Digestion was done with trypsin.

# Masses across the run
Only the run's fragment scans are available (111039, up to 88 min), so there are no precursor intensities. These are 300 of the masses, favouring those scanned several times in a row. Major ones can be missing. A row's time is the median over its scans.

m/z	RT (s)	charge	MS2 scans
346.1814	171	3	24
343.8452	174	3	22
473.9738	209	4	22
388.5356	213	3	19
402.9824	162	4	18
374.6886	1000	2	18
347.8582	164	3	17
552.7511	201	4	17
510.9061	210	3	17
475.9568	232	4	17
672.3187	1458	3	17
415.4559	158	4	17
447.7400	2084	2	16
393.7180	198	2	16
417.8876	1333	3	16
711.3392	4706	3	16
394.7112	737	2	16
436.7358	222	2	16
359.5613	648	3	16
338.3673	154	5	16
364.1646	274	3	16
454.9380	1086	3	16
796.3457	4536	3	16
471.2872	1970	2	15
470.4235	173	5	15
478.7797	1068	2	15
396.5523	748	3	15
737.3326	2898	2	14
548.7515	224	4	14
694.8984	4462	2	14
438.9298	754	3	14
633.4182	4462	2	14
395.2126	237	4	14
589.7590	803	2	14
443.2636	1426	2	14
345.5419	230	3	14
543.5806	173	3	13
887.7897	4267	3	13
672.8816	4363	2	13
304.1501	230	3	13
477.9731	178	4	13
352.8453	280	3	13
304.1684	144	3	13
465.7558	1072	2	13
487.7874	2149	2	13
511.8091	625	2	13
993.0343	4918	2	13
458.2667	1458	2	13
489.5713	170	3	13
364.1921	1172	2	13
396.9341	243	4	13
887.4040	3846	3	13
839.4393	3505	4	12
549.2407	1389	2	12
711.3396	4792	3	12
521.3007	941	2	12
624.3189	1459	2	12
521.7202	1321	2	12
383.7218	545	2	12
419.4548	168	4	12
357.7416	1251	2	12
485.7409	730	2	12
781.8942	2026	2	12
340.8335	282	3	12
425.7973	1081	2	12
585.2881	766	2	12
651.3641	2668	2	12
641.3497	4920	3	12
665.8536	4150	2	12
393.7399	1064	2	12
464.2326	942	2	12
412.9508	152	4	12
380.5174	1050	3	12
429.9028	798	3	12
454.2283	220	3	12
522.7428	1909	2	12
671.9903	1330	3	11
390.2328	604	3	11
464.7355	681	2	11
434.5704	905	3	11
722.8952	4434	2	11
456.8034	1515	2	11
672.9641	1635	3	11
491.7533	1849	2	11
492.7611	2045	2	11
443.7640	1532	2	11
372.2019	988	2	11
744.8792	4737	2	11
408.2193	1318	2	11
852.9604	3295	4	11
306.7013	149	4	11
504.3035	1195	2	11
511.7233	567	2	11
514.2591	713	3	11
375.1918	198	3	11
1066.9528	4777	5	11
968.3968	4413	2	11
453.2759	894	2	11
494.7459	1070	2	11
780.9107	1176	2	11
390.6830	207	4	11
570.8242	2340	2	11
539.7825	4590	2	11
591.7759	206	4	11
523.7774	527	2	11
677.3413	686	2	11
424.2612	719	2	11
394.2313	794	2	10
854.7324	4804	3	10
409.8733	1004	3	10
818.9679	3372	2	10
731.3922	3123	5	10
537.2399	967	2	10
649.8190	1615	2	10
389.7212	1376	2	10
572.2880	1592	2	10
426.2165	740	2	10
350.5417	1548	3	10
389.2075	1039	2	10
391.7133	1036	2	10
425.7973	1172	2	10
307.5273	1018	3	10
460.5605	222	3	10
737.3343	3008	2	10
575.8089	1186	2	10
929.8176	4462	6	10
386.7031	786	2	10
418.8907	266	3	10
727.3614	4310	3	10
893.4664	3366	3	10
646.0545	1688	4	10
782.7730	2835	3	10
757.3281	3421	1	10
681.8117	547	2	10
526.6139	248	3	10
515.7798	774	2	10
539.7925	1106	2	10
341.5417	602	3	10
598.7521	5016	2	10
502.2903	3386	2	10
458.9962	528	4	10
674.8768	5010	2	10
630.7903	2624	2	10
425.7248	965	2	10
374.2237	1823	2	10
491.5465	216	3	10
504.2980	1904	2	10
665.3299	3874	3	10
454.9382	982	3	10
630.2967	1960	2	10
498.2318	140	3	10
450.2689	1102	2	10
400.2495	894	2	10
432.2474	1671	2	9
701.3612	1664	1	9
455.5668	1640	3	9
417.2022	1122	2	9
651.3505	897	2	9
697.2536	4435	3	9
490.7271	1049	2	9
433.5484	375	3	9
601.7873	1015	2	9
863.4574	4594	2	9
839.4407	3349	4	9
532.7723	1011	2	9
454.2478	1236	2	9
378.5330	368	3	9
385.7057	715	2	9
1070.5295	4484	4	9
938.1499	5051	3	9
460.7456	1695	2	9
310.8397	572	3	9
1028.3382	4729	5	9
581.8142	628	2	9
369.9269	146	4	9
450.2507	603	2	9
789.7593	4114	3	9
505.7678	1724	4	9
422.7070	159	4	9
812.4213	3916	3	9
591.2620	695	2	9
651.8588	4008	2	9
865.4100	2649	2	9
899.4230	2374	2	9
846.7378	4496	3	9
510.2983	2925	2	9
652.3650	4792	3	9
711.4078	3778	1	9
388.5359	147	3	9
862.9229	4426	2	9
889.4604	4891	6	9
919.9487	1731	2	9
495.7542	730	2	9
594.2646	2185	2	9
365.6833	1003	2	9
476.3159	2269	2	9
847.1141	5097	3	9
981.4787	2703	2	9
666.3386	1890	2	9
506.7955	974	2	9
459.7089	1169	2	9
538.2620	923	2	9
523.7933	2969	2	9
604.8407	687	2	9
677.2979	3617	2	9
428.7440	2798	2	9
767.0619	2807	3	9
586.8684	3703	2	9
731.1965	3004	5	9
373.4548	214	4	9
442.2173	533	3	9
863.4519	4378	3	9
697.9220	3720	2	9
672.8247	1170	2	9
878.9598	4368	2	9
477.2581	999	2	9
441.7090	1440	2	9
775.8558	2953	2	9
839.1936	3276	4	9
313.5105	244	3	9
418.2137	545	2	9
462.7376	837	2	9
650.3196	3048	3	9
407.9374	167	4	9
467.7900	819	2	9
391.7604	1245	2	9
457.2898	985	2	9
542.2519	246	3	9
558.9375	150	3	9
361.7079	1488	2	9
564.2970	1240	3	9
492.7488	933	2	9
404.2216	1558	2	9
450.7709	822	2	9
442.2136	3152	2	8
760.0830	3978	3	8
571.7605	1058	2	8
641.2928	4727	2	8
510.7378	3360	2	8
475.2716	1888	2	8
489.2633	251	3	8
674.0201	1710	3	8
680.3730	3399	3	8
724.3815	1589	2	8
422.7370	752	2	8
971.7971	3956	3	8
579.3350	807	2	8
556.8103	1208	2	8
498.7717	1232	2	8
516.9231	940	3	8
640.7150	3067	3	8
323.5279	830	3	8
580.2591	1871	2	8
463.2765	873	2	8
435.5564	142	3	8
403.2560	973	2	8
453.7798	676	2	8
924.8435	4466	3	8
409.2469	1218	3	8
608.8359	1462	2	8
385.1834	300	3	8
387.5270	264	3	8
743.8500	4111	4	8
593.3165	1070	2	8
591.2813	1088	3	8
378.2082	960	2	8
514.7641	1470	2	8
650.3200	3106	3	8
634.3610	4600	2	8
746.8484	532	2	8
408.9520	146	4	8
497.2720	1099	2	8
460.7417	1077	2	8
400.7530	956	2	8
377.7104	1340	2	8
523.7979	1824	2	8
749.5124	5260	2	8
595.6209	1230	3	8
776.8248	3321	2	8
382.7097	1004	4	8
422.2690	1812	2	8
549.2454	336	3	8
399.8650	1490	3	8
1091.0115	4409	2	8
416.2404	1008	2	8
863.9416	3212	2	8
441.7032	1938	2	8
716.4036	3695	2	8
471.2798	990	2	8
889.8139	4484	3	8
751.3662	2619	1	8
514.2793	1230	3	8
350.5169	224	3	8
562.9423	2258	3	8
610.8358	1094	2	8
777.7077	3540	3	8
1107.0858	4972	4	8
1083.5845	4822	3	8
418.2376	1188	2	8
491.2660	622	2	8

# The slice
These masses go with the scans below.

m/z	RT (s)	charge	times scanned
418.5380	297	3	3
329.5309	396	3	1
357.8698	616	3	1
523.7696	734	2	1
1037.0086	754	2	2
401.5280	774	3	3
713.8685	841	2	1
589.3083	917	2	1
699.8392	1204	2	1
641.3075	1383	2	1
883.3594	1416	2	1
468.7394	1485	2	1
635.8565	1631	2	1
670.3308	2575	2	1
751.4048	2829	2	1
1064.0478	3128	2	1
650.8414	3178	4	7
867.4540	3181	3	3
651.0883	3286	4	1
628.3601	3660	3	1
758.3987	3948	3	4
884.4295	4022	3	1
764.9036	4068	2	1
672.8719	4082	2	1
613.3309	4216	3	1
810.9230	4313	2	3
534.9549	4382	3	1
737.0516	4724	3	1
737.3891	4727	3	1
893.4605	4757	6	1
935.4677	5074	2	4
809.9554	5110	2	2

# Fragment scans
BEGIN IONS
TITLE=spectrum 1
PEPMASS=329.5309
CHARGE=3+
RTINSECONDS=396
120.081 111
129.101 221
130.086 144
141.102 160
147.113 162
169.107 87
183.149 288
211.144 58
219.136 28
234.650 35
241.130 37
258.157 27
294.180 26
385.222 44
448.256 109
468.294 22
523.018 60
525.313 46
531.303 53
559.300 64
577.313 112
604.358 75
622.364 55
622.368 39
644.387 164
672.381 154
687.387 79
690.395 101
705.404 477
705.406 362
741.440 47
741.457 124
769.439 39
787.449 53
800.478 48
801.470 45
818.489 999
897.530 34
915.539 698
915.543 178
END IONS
Peaks accounted for: 120.081 is immonium F | 129.101 is y1-H2O | 130.086 is y1-NH3 | 141.102 is a2 | 147.113 is y1 | 183.149 is int PL-CO | 211.144 is int PL | 258.157 is int TR | 294.180 is y2 | 448.256 is y4 | 468.294 is int PLTR | 604.358 is y5 | 622.368 is int PLTRPG | 687.387 is y6-H2O | 705.404 is y6 | 800.478 is y7-H2O | 801.470 is y7-NH3 | 818.489 is y7 | 897.530 is y8-H2O | 915.539 is y8
Peptide: APLTRPGFK
Estimated confidence: 0.99

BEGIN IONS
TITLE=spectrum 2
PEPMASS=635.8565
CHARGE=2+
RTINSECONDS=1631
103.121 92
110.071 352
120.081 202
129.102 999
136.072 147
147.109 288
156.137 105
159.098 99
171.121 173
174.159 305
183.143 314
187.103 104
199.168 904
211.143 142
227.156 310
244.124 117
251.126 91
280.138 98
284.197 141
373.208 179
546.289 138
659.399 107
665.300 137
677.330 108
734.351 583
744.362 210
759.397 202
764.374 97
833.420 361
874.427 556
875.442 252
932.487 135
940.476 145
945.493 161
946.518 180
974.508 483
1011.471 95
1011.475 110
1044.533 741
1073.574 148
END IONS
Peaks accounted for: 129.102 is y1-H2O | 284.197 is b3 | 759.397 is y7 | 874.427 is y8 | 1044.533 is y10
Peptide: IIGLDAQQVEGK
Estimated confidence: 0.90

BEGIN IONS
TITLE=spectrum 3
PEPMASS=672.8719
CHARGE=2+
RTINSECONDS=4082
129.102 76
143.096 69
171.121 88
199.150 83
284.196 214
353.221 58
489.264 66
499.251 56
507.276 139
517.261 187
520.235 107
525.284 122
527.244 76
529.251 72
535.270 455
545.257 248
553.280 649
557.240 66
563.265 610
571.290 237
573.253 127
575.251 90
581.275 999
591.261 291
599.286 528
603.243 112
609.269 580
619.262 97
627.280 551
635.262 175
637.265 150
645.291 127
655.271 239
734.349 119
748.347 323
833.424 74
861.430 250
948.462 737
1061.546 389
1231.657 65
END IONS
Peaks accounted for: 284.196 is b3 | 520.235 is y4 | 635.262 is y5 | 748.347 is y6 | 861.430 is y7 | 948.462 is y8 | 1061.546 is y9 | 1231.657 is y11
Peptide: LGILSLLDEESR
Estimated confidence: 0.99

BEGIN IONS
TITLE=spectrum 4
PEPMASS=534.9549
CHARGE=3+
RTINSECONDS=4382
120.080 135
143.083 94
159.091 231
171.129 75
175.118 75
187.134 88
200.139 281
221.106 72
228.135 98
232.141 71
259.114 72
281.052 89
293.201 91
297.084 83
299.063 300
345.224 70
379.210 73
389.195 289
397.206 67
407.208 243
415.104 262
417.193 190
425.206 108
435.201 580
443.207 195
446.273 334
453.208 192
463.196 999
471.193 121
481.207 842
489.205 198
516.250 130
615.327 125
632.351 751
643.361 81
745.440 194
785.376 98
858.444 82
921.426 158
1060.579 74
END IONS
Peaks accounted for: 159.091 is immonium W | 175.118 is y1 | 200.139 is a2 | 228.135 is b2 | 232.141 is y2 | 345.224 is y3 | 446.273 is y4 | 615.327 is y5-NH3 | 632.351 is y5 | 745.440 is y6 | 1060.579 is y9
Peptide: NITDVDSLIWTIGR
Estimated confidence: 0.99

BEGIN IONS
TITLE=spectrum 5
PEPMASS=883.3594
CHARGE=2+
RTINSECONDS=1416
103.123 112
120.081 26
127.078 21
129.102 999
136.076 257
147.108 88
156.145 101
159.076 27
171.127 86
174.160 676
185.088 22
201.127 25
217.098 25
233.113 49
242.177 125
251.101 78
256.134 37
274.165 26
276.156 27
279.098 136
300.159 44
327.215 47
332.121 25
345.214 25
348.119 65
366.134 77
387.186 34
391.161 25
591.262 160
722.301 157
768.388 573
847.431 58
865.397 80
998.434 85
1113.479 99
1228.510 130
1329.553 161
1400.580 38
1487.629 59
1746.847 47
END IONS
Peaks accounted for: 129.102 is y1-H2O | 136.076 is immonium Y | 251.101 is a2 | 276.156 is y2 | 279.098 is b2 | 348.119 is b3-H2O | 366.134 is b3 | 387.186 is y3-H2O | 591.262 is y5 | 722.301 is y6 | 998.434 is y8 | 1113.479 is y9 | 1228.510 is y10 | 1329.553 is y11 | 1400.580 is y12 | 1487.629 is y13
Peptide: YDSATDDLYMGEEEK
Estimated confidence: 0.99

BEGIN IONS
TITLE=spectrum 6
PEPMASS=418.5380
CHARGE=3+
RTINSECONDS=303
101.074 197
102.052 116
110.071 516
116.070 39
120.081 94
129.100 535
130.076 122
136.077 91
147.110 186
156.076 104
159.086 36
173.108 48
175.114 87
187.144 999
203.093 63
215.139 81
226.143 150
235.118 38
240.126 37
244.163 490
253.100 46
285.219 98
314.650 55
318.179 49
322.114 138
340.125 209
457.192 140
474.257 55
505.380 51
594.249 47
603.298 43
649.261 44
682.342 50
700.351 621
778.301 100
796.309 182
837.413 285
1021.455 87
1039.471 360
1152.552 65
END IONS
Peaks accounted for: 110.071 is immonium H | 147.110 is y1 | 187.144 is a2 | 215.139 is b2 | 235.118 is int HP | 244.163 is y2 | 322.114 is int SDH-H2O | 340.125 is int SDH | 457.192 is int PETE | 474.257 is y4 | 603.298 is y5 | 682.342 is y6-H2O | 700.351 is y6 | 837.413 is y7 | 1021.455 is y9-H2O | 1039.471 is y9 | 1152.552 is y10
Peptide: TISDHPETEPK
Estimated confidence: 0.99

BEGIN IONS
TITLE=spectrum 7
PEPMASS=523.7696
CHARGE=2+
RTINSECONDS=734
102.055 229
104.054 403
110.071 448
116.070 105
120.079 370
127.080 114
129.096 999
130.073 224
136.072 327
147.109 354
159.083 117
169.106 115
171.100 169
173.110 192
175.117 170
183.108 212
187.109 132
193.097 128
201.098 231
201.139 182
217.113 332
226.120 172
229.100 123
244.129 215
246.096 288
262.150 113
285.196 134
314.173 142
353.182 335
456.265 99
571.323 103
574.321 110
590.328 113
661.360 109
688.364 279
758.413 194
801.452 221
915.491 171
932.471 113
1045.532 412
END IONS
Peaks accounted for: 102.055 is immonium E | 104.054 is immonium M | 574.321 is y5 | 688.364 is y6 | 801.452 is y7 | 915.491 is y8
Peptide: MNINANIEK
Estimated confidence: 0.90

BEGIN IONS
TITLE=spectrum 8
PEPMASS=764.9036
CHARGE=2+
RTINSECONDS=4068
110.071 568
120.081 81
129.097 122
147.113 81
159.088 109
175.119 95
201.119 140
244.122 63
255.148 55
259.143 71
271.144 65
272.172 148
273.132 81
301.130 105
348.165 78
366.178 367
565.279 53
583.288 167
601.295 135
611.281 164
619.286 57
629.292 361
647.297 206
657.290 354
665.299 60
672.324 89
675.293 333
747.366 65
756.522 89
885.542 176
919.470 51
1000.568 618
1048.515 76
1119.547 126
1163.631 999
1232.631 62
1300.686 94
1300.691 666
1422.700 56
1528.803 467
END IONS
Peaks accounted for: 110.071 is immonium H | 175.119 is y1 | 301.130 is int HY | 348.165 is b3-H2O | 366.178 is b3 | 885.542 is y7 | 1000.568 is y8 | 1163.631 is y9 | 1300.691 is y10 | 1528.803 is parent
Peptide: DIHYDELLELIR
Estimated confidence: 0.90

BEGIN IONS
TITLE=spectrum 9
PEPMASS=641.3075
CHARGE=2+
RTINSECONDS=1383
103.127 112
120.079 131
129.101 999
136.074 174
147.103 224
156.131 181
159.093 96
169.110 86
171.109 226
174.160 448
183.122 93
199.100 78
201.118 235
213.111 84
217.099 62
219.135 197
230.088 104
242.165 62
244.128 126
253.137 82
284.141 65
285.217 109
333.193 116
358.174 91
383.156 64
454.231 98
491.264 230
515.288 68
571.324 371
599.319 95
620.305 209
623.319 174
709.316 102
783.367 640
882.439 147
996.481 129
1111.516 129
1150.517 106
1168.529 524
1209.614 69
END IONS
Peaks accounted for: 136.074 is immonium Y | 159.093 is immonium W | 333.193 is y2 | 383.156 is b4-NH3 | 491.264 is y4 | 620.305 is y5 | 783.367 is y6 | 882.439 is y7 | 996.481 is y8 | 1111.516 is y9 | 1150.517 is y10-H2O | 1168.529 is y10
Peptide: IGDNVYEGTWK
Estimated confidence: 0.99

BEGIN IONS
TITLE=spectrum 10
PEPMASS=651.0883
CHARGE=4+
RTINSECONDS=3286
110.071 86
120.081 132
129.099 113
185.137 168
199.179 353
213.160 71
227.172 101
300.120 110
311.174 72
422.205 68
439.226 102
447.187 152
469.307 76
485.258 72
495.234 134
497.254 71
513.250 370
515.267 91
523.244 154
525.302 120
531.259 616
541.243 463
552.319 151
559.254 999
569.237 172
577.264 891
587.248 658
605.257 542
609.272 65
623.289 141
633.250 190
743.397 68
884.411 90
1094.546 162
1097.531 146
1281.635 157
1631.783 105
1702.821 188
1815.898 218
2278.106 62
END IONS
Peaks accounted for: 110.071 is immonium H | 120.081 is immonium F | 199.179 is a2 | 227.172 is b2 | 884.411 is y7 | 1094.546 is y9 | 1631.783 is y14 | 1702.821 is y15 | 1815.898 is y16 | 2278.106 is y20
Peptide: LIPSDFILAAQSHNPIEDN[+0.9840]LHQK
Estimated confidence: 0.65
Other contenders: LIPSDFILAAQSHNPIEDNLHQ[+0.9840]K (0.15)

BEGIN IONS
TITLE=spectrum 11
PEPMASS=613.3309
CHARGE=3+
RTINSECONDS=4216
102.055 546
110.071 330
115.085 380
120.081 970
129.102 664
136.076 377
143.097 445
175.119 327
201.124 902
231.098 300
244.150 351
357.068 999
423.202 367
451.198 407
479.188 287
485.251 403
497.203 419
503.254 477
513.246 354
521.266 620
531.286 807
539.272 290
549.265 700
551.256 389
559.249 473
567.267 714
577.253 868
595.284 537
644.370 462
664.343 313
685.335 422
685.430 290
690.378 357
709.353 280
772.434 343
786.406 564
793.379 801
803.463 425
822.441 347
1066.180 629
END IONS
Peaks accounted for: 102.055 is immonium E | 110.071 is immonium H | 175.119 is y1 | 231.098 is b2 | 531.286 is y4 | 644.370 is y5 | 709.353 is b6 | 772.434 is y6 | 803.463 is y13(2+) | 822.441 is b7
Peptide: TELVHEILEQLDLQR isolated at M+2
Estimated confidence: 0.90

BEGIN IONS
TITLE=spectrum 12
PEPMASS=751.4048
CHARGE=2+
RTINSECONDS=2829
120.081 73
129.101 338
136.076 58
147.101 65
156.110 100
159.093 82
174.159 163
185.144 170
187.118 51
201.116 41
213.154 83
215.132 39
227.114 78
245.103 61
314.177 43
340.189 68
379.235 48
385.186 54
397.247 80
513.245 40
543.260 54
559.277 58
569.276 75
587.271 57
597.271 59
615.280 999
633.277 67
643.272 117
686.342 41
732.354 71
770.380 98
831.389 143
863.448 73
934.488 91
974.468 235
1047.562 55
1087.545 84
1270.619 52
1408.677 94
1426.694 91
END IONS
Peaks accounted for: 120.081 is immonium F | 385.186 is y4 | 397.247 is b4-H2O | 513.245 is y5 | 686.342 is y14-NH3(2+) | 770.380 is y8 | 974.468 is y10 | 1087.545 is y11
Peptide: LVTTIGFGSLQAGTH
Estimated confidence: 0.90

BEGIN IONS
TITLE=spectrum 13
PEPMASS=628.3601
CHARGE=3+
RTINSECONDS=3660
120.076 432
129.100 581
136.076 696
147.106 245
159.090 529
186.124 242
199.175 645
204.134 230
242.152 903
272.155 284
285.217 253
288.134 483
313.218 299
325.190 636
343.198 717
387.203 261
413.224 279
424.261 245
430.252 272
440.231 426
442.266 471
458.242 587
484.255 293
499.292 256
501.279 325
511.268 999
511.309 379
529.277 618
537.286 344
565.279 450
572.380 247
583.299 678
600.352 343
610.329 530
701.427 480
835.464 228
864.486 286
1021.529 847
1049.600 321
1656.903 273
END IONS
Peaks accounted for: 186.124 is y2-H2O | 204.134 is y2 | 835.464 is y8 | 1049.600 is y10 | 1656.903 is y15
Peptide: IIELDHLTITGNVFLGK
Estimated confidence: 0.90

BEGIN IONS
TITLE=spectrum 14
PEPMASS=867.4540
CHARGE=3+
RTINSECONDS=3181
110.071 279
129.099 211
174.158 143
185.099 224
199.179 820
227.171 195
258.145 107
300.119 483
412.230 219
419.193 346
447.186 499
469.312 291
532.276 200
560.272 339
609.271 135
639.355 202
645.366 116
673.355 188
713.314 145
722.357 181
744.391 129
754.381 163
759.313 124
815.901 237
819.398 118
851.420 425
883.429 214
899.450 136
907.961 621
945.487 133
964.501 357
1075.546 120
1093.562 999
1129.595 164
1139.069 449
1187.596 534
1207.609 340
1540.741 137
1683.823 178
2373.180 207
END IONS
Peaks accounted for: 110.071 is immonium H | 199.179 is a2 | 258.145 is y2-NH3 | 300.119 is int PSD | 412.230 is y3 | 447.186 is int PSDF | 560.272 is int PSDFI | 639.355 is y5 | 673.355 is b6 | 754.381 is y6 | 815.901 is y14(2+) | 851.420 is y15(2+) | 883.429 is y7 | 899.450 is y16-NH3(2+) | 907.961 is y16(2+) | 964.501 is y17(2+) | 1075.546 is y9-H2O | 1093.562 is y9 | 1139.069 is y20(2+) | 1187.596 is y21(2+) | 1207.609 is y10 | 1683.823 is y15-H2O
Peptide: LIPSDFILAAQSHNPIEDNLHQK
Estimated confidence: 0.99

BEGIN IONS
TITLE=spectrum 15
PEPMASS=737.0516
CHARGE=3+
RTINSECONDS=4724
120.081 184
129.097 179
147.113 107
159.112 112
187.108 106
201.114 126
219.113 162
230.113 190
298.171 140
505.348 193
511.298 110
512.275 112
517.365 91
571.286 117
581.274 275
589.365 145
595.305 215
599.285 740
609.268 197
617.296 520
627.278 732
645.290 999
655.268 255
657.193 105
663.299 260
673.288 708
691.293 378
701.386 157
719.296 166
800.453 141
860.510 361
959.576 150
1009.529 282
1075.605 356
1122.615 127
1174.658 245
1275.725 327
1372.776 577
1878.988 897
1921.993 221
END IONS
Peaks accounted for: 120.081 is immonium F | 147.113 is y1 | 159.112 is a2 | 187.108 is b2 | 1009.529 is y9 | 1122.615 is y10
Peptide: VSVGVESAEDLINDFTSGLKK isolated at M+1
Estimated confidence: 0.60

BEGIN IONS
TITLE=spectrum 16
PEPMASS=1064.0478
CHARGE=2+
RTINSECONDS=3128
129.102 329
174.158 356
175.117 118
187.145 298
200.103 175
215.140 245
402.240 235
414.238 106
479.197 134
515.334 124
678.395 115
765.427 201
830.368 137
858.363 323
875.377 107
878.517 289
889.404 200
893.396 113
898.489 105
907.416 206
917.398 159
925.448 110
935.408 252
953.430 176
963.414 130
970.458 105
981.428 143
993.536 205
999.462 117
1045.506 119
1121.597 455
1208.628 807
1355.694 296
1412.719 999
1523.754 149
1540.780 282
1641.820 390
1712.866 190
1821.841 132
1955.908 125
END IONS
Peaks accounted for: 175.117 is y1 | 187.145 is a2 | 200.103 is int AQ | 215.140 is b2 | 414.238 is b4 | 515.334 is y4 | 678.395 is y5 | 765.427 is y6 | 878.517 is y7 | 993.536 is y8 | 1045.506 is b11-NH3 | 1121.597 is y10 | 1208.628 is y11 | 1355.694 is y12 | 1412.719 is y13 | 1523.754 is y14-NH3 | 1540.780 is y14 | 1641.820 is y15 | 1712.866 is y16
Peptide: TIAQATQGFSGADLSYIVQR isolated at M+1
Estimated confidence: 0.99

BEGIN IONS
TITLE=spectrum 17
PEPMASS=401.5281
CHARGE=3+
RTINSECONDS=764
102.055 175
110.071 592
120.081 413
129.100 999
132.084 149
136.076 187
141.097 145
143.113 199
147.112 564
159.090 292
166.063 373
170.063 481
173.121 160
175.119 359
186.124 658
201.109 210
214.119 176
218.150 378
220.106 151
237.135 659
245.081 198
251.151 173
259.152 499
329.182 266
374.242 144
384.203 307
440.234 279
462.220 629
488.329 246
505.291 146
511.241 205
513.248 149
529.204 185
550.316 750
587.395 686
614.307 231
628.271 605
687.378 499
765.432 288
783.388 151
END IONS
Peaks accounted for: 102.055 is immonium E | 110.071 is immonium H | 120.081 is immonium F | 147.112 is y1 | 218.150 is y2 | 237.135 is b2 | 329.182 is y3-H2O | 384.203 is b3 | 462.220 is y4 | 513.248 is b4 | 529.204 is int HFED | 628.271 is b5
Peptide: VHFEDLDEAK
Estimated confidence: 0.99

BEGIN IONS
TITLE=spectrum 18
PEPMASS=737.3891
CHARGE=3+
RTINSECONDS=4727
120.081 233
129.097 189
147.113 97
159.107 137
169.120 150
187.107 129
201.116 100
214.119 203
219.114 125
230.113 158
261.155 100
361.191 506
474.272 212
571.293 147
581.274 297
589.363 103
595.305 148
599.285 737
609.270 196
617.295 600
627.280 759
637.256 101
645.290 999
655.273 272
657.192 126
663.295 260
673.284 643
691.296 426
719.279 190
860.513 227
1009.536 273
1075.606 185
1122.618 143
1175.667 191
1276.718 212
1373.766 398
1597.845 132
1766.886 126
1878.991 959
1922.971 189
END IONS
Peaks accounted for: 120.081 is immonium F | 147.113 is y1 | 187.107 is b2 | 1009.536 is y9 | 1122.618 is y10 | 1766.886 is y16 | 1922.971 is y18
Peptide: VSVGVESAEDLINDFTSGLKK isolated at M+2
Estimated confidence: 0.90

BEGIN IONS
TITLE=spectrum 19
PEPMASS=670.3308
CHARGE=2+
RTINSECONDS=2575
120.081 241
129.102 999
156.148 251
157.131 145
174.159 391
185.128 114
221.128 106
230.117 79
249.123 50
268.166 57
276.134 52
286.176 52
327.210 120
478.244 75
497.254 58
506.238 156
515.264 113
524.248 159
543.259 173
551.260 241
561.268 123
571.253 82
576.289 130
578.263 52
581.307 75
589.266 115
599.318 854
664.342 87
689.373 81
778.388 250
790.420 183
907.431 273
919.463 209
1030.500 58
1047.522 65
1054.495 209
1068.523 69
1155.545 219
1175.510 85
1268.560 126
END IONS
Peaks accounted for: 120.081 is immonium F | 515.264 is y9-H2O(2+) | 576.289 is y5 | 689.373 is y6 | 790.420 is y7 | 919.463 is y8 | 1030.500 is y9-NH3 | 1047.522 is y9
Peptide: GSFQETLSGWAR isolated at M+1
Estimated confidence: 0.98
Probable second peptide in the scan: ALTFENISTMGR, 2+, precursor 670.34. Ions: 185.128 is b2 | 286.176 is b3 | 551.260 is y5 | 664.342 is y6 | 778.388 is y7 | 907.431 is y8 | 1054.495 is y9 | 1155.545 is y10

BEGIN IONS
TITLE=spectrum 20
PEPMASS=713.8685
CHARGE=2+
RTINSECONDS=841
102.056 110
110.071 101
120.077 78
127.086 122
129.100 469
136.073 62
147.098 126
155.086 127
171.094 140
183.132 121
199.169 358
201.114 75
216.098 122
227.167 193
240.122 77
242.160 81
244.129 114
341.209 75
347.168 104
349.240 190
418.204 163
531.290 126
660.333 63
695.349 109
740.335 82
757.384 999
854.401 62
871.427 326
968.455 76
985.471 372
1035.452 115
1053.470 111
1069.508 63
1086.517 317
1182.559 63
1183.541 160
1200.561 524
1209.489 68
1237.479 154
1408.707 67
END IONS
Peaks accounted for: 102.056 is immonium E | 216.098 is int NT | 347.168 is y3 | 418.204 is y4 | 531.290 is y5 | 660.333 is y6 | 757.384 is y7 | 854.401 is y8-NH3 | 871.427 is y8 | 985.471 is y9 | 1086.517 is y10 | 1182.559 is y11-H2O | 1183.541 is y11-NH3 | 1200.561 is y11
Peptide: ILNTNNPELAGDR
Estimated confidence: 0.99

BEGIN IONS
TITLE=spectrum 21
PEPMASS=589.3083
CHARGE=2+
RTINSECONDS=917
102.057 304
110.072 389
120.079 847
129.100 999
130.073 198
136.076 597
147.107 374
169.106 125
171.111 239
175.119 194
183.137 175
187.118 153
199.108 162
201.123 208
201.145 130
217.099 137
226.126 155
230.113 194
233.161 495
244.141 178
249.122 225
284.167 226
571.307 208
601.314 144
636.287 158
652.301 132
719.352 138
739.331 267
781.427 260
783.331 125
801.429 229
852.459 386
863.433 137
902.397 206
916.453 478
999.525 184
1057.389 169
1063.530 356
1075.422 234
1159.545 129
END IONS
Peaks accounted for: 110.072 is immonium H | 120.079 is immonium F | 233.161 is a2 | 284.167 is y2 | 601.314 is y5 | 801.429 is y7 | 852.459 is y8-CH4SO | 916.453 is y8 | 999.525 is y9-CH4SO | 1063.530 is y9
Peptide: IFDTVM[+15.9949]GIHK isolated at M+1
Estimated confidence: 0.99

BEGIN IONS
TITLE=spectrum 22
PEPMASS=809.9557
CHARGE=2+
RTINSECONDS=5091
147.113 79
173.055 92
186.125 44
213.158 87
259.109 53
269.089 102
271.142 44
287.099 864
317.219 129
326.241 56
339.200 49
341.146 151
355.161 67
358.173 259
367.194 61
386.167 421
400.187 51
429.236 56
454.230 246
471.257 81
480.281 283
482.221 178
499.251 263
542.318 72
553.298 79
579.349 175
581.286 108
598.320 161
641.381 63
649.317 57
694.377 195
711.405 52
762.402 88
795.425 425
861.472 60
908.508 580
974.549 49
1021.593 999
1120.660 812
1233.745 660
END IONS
Peaks accounted for: 147.113 is y1 | 173.055 is b2 | 213.158 is int VL | 269.089 is b3-H2O | 271.142 is int GNV | 287.099 is b3 | 317.219 is y3 | 326.241 is int LVI | 358.173 is a4 | 386.167 is b4 | 429.236 is int LTDV | 471.257 is a5 | 480.281 is y4 | 482.221 is b5-NH3 | 499.251 is b5 | 579.349 is y5 | 598.320 is b6 | 694.377 is y6 | 711.405 is b7 | 795.425 is y7 | 908.508 is y8 | 1021.593 is y9 | 1120.660 is y10 | 1233.745 is y11
Peptide: DGNVLVILTDVYGIK
Estimated confidence: 0.99

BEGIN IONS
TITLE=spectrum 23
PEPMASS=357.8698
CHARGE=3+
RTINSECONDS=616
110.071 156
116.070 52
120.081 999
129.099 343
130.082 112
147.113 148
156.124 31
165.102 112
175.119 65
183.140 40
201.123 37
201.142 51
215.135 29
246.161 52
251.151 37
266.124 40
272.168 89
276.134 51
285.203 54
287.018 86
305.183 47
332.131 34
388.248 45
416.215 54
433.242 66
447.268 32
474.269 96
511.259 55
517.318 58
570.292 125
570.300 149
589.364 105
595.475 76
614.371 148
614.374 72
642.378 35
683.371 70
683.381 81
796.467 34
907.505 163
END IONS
Peaks accounted for: 110.071 is immonium H | 116.070 is y2-NH3(2+) | 120.081 is immonium F | 147.113 is y1 | 251.151 is int IH | 266.124 is int HQ | 276.134 is b2 | 305.183 is y3 | 416.215 is y4-NH3 | 433.242 is y4 | 570.300 is y5 | 683.381 is y6 | 796.467 is y7 | 907.505 is y8-NH3
Peptide: FQLIHQGTK
Estimated confidence: 0.50
Other contenders: FQLLHQGTK (0.50)

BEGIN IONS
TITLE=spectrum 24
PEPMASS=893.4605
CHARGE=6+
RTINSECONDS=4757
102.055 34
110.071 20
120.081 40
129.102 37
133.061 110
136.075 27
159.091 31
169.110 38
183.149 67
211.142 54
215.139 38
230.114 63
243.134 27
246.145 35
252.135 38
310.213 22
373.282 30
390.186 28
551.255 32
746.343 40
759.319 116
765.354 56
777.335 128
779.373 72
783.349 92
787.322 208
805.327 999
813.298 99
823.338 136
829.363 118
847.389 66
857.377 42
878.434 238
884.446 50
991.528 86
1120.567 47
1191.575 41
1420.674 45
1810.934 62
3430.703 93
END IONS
Peaks accounted for: none made
Peptide: unidentified

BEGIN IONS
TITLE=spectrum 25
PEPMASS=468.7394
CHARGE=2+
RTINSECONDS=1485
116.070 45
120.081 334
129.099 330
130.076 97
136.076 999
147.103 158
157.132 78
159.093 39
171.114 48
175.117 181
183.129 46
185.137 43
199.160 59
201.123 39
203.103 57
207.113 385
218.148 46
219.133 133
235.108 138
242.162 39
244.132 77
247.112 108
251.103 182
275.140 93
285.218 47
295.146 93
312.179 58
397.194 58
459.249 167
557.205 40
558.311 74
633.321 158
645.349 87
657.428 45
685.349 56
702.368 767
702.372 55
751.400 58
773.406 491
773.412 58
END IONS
Peaks accounted for: 120.081 is immonium F | 136.076 is immonium Y | 175.117 is y1 | 207.113 is a2 | 235.108 is b2 | 312.179 is y2 | 459.249 is y3 | 558.311 is y4 | 645.349 is y5 | 685.349 is y6-NH3 | 702.368 is y6 | 773.406 is y7
Peptide: YAGSVFHR
Estimated confidence: 0.99

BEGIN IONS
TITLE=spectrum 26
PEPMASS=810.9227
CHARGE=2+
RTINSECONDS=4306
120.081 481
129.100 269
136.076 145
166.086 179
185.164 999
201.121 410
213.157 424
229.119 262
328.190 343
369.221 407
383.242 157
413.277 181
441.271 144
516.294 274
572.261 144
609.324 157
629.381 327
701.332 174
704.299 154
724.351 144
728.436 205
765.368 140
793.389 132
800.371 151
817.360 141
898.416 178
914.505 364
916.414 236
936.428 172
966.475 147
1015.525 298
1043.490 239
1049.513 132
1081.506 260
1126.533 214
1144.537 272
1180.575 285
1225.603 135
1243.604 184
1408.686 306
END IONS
Peaks accounted for: none made
Peptide: unknown

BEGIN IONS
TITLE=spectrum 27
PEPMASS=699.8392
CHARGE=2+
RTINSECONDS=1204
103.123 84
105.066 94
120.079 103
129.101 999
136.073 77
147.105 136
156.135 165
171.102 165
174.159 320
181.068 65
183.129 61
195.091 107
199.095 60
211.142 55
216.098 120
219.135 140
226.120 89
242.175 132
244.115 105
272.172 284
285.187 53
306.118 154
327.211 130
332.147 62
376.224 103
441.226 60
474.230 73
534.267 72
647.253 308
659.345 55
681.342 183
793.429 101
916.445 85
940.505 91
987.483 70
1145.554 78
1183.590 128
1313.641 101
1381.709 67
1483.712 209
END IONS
Peaks accounted for: 120.079 is immonium F | 129.101 is y1-H2O | 216.098 is b2 | 793.429 is y7 | 940.505 is y8 | 1183.590 is y10
Peptide: SQDQFTELTTTK
Estimated confidence: 0.75

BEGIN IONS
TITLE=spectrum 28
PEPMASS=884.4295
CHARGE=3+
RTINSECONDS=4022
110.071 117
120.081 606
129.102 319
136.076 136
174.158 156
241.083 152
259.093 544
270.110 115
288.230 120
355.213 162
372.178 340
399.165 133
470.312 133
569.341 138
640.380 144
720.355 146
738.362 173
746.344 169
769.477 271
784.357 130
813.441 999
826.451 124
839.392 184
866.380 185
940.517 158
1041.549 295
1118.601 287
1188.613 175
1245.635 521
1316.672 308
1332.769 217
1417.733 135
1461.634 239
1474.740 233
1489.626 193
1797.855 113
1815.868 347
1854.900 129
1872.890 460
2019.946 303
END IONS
Peaks accounted for: 110.071 is immonium H | 120.081 is immonium F | 129.102 is y1-H2O | 241.083 is b2-H2O | 259.093 is b2 | 270.110 is int GPD | 355.213 is y3 | 372.178 is b3 | 569.341 is y5 | 640.380 is y6 | 826.451 is y7 | 940.517 is y8 | 1041.549 is y9 | 1188.613 is y10 | 1245.635 is y11 | 1316.672 is y12 | 1417.733 is y13 | 1474.740 is y14 | 1797.855 is y17-H2O | 1815.868 is y17 | 1854.900 is y18-H2O | 1872.890 is y18 | 2019.946 is y19
Peptide: EEILFFGPDEGTAGFTNWATLHAK
Estimated confidence: 0.99

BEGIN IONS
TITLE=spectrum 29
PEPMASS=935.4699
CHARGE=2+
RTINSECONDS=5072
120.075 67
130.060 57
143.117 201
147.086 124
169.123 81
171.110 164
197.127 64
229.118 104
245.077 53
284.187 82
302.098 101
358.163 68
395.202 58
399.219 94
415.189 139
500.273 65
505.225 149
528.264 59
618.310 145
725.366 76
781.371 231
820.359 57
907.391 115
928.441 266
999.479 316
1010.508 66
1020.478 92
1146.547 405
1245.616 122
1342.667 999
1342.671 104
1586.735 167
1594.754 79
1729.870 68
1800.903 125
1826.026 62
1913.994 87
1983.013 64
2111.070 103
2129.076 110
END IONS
Peaks accounted for: 143.117 is a2 | 171.110 is b2 | 197.127 is int PV | 229.118 is int LD | 245.077 is int DE | 302.098 is int DAD | 358.163 is int LDE | 399.219 is b4 | 500.273 is a5 | 505.225 is y5 | 528.264 is b5 | 618.310 is y6 | 725.366 is int PVFAFY | 781.371 is y7 | 928.441 is y8 | 999.479 is y9 | 1146.547 is y10 | 1245.616 is y11 | 1342.667 is y12 | 1586.735 is y14
Peptide: GLLDEPVFAFYLGDADK
Estimated confidence: 0.99
Probable second peptide in the scan: NTIGLAVTAGIPTPAFSTALSFYDGYR, 3+, precursor 935.15. Ions: 395.202 is y3 | 820.359 is y6 | 907.391 is y7 | 1020.478 is y8 | 1594.754 is y14

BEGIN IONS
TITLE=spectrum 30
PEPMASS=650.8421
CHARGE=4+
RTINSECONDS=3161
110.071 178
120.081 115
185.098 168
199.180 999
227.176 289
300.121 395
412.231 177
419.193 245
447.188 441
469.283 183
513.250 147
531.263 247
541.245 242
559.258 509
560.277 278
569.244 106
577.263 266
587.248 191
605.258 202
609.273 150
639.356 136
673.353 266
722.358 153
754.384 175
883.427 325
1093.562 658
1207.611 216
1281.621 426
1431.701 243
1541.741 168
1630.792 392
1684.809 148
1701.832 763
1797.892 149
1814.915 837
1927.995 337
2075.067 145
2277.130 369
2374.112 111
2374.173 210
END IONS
The same neutral mass as scan 14, in a different charge state and at about the same time. The peaks in common include scan 14's b6, y3, y5, y6, y7, y9 and y10.
Peaks accounted for: 110.071 is immonium H | 120.081 is immonium F | 199.180 is a2 | 227.176 is b2 | 300.121 is int PSD | 412.231 is y3 | 447.188 is int PSDF | 639.356 is y5 | 673.353 is b6 | 754.384 is y6 | 883.427 is y7 | 1093.562 is y9 | 1207.611 is y10 | 1431.701 is y12 | 1541.741 is y13-H2O | 1630.792 is y14 | 1684.809 is y15-NH3 | 1701.832 is y15 | 1797.892 is y16-NH3 | 1814.915 is y16 | 1927.995 is y17 | 2075.067 is y18 | 2277.130 is y20 | 2374.173 is y21
Peptide: LIPSDFILAAQSHNPIEDNLHQK
Estimated confidence: 0.99

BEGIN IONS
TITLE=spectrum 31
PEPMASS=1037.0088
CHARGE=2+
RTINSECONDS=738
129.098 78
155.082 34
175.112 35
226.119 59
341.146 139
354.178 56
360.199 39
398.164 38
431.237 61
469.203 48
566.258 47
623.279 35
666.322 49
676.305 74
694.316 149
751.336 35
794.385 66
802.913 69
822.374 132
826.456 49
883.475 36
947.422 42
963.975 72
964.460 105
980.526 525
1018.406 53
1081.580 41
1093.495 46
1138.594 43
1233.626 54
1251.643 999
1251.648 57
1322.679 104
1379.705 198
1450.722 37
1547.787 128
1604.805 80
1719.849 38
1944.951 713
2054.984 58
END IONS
Peaks accounted for: 360.199 is y3 | 431.237 is y4 | 826.456 is y8 | 883.475 is y9 | 980.526 is y10 | 1081.580 is y11 | 1093.495 is b14 | 1138.594 is y12
Peptide: GSPGADGPAGAPGTPGPQGIAGQR
Estimated confidence: 0.90

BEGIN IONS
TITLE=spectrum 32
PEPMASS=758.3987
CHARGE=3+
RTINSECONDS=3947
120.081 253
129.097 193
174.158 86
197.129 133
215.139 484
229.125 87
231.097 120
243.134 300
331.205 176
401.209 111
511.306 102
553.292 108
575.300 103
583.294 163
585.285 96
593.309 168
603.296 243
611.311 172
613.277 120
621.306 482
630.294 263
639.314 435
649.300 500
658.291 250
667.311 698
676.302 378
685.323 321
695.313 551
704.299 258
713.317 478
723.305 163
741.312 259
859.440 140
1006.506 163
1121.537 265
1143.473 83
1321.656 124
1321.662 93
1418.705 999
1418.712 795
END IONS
Peaks accounted for: 120.081 is immonium F | 215.139 is a2 | 243.134 is b2 | 331.205 is y3 | 583.294 is y5 | 859.440 is y7 | 1006.506 is y8 | 1121.537 is y9 | 1321.656 is y11 | 1418.705 is y12
Peptide: EILTEVAVPSIDFYLHDGVR
Estimated confidence: 0.90

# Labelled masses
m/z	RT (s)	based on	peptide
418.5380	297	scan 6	TISDHPETEPK
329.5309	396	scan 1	APLTRPGFK
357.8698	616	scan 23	FQLIHQGTK (I or L uncertain)
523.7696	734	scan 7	MNINANIEK
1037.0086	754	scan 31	GSPGADGPAGAPGTPGPQGIAGQR
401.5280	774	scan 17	VHFEDLDEAK
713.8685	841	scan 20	ILNTNNPELAGDR
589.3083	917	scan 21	IFDTVM[+15.9949]GIHK isolated at M+1
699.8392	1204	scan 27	SQDQFTELTTTK (uncertain)
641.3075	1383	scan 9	IGDNVYEGTWK
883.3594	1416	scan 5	YDSATDDLYMGEEEK
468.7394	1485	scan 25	YAGSVFHR
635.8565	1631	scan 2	IIGLDAQQVEGK
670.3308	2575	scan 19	GSFQETLSGWAR isolated at M+1
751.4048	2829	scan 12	LVTTIGFGSLQAGTH
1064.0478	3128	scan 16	TIAQATQGFSGADLSYIVQR isolated at M+1
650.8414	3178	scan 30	LIPSDFILAAQSHNPIEDNLHQK
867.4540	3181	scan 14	LIPSDFILAAQSHNPIEDNLHQK
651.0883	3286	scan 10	LIPSDFILAAQSHNPIEDN[+0.9840]LHQK (uncertain)
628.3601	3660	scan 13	IIELDHLTITGNVFLGK
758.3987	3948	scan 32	EILTEVAVPSIDFYLHDGVR
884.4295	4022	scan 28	EEILFFGPDEGTAGFTNWATLHAK
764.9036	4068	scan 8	DIHYDELLELIR
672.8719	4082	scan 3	LGILSLLDEESR
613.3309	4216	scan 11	TELVHEILEQLDLQR isolated at M+2
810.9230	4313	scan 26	unassigned
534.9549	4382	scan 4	NITDVDSLIWTIGR
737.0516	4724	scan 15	VSVGVESAEDLINDFTSGLKK isolated at M+1 (uncertain)
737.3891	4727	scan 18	VSVGVESAEDLINDFTSGLKK isolated at M+2
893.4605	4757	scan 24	unassigned
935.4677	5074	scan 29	GLLDEPVFAFYLGDADK
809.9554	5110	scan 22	DGNVLVILTDVYGIK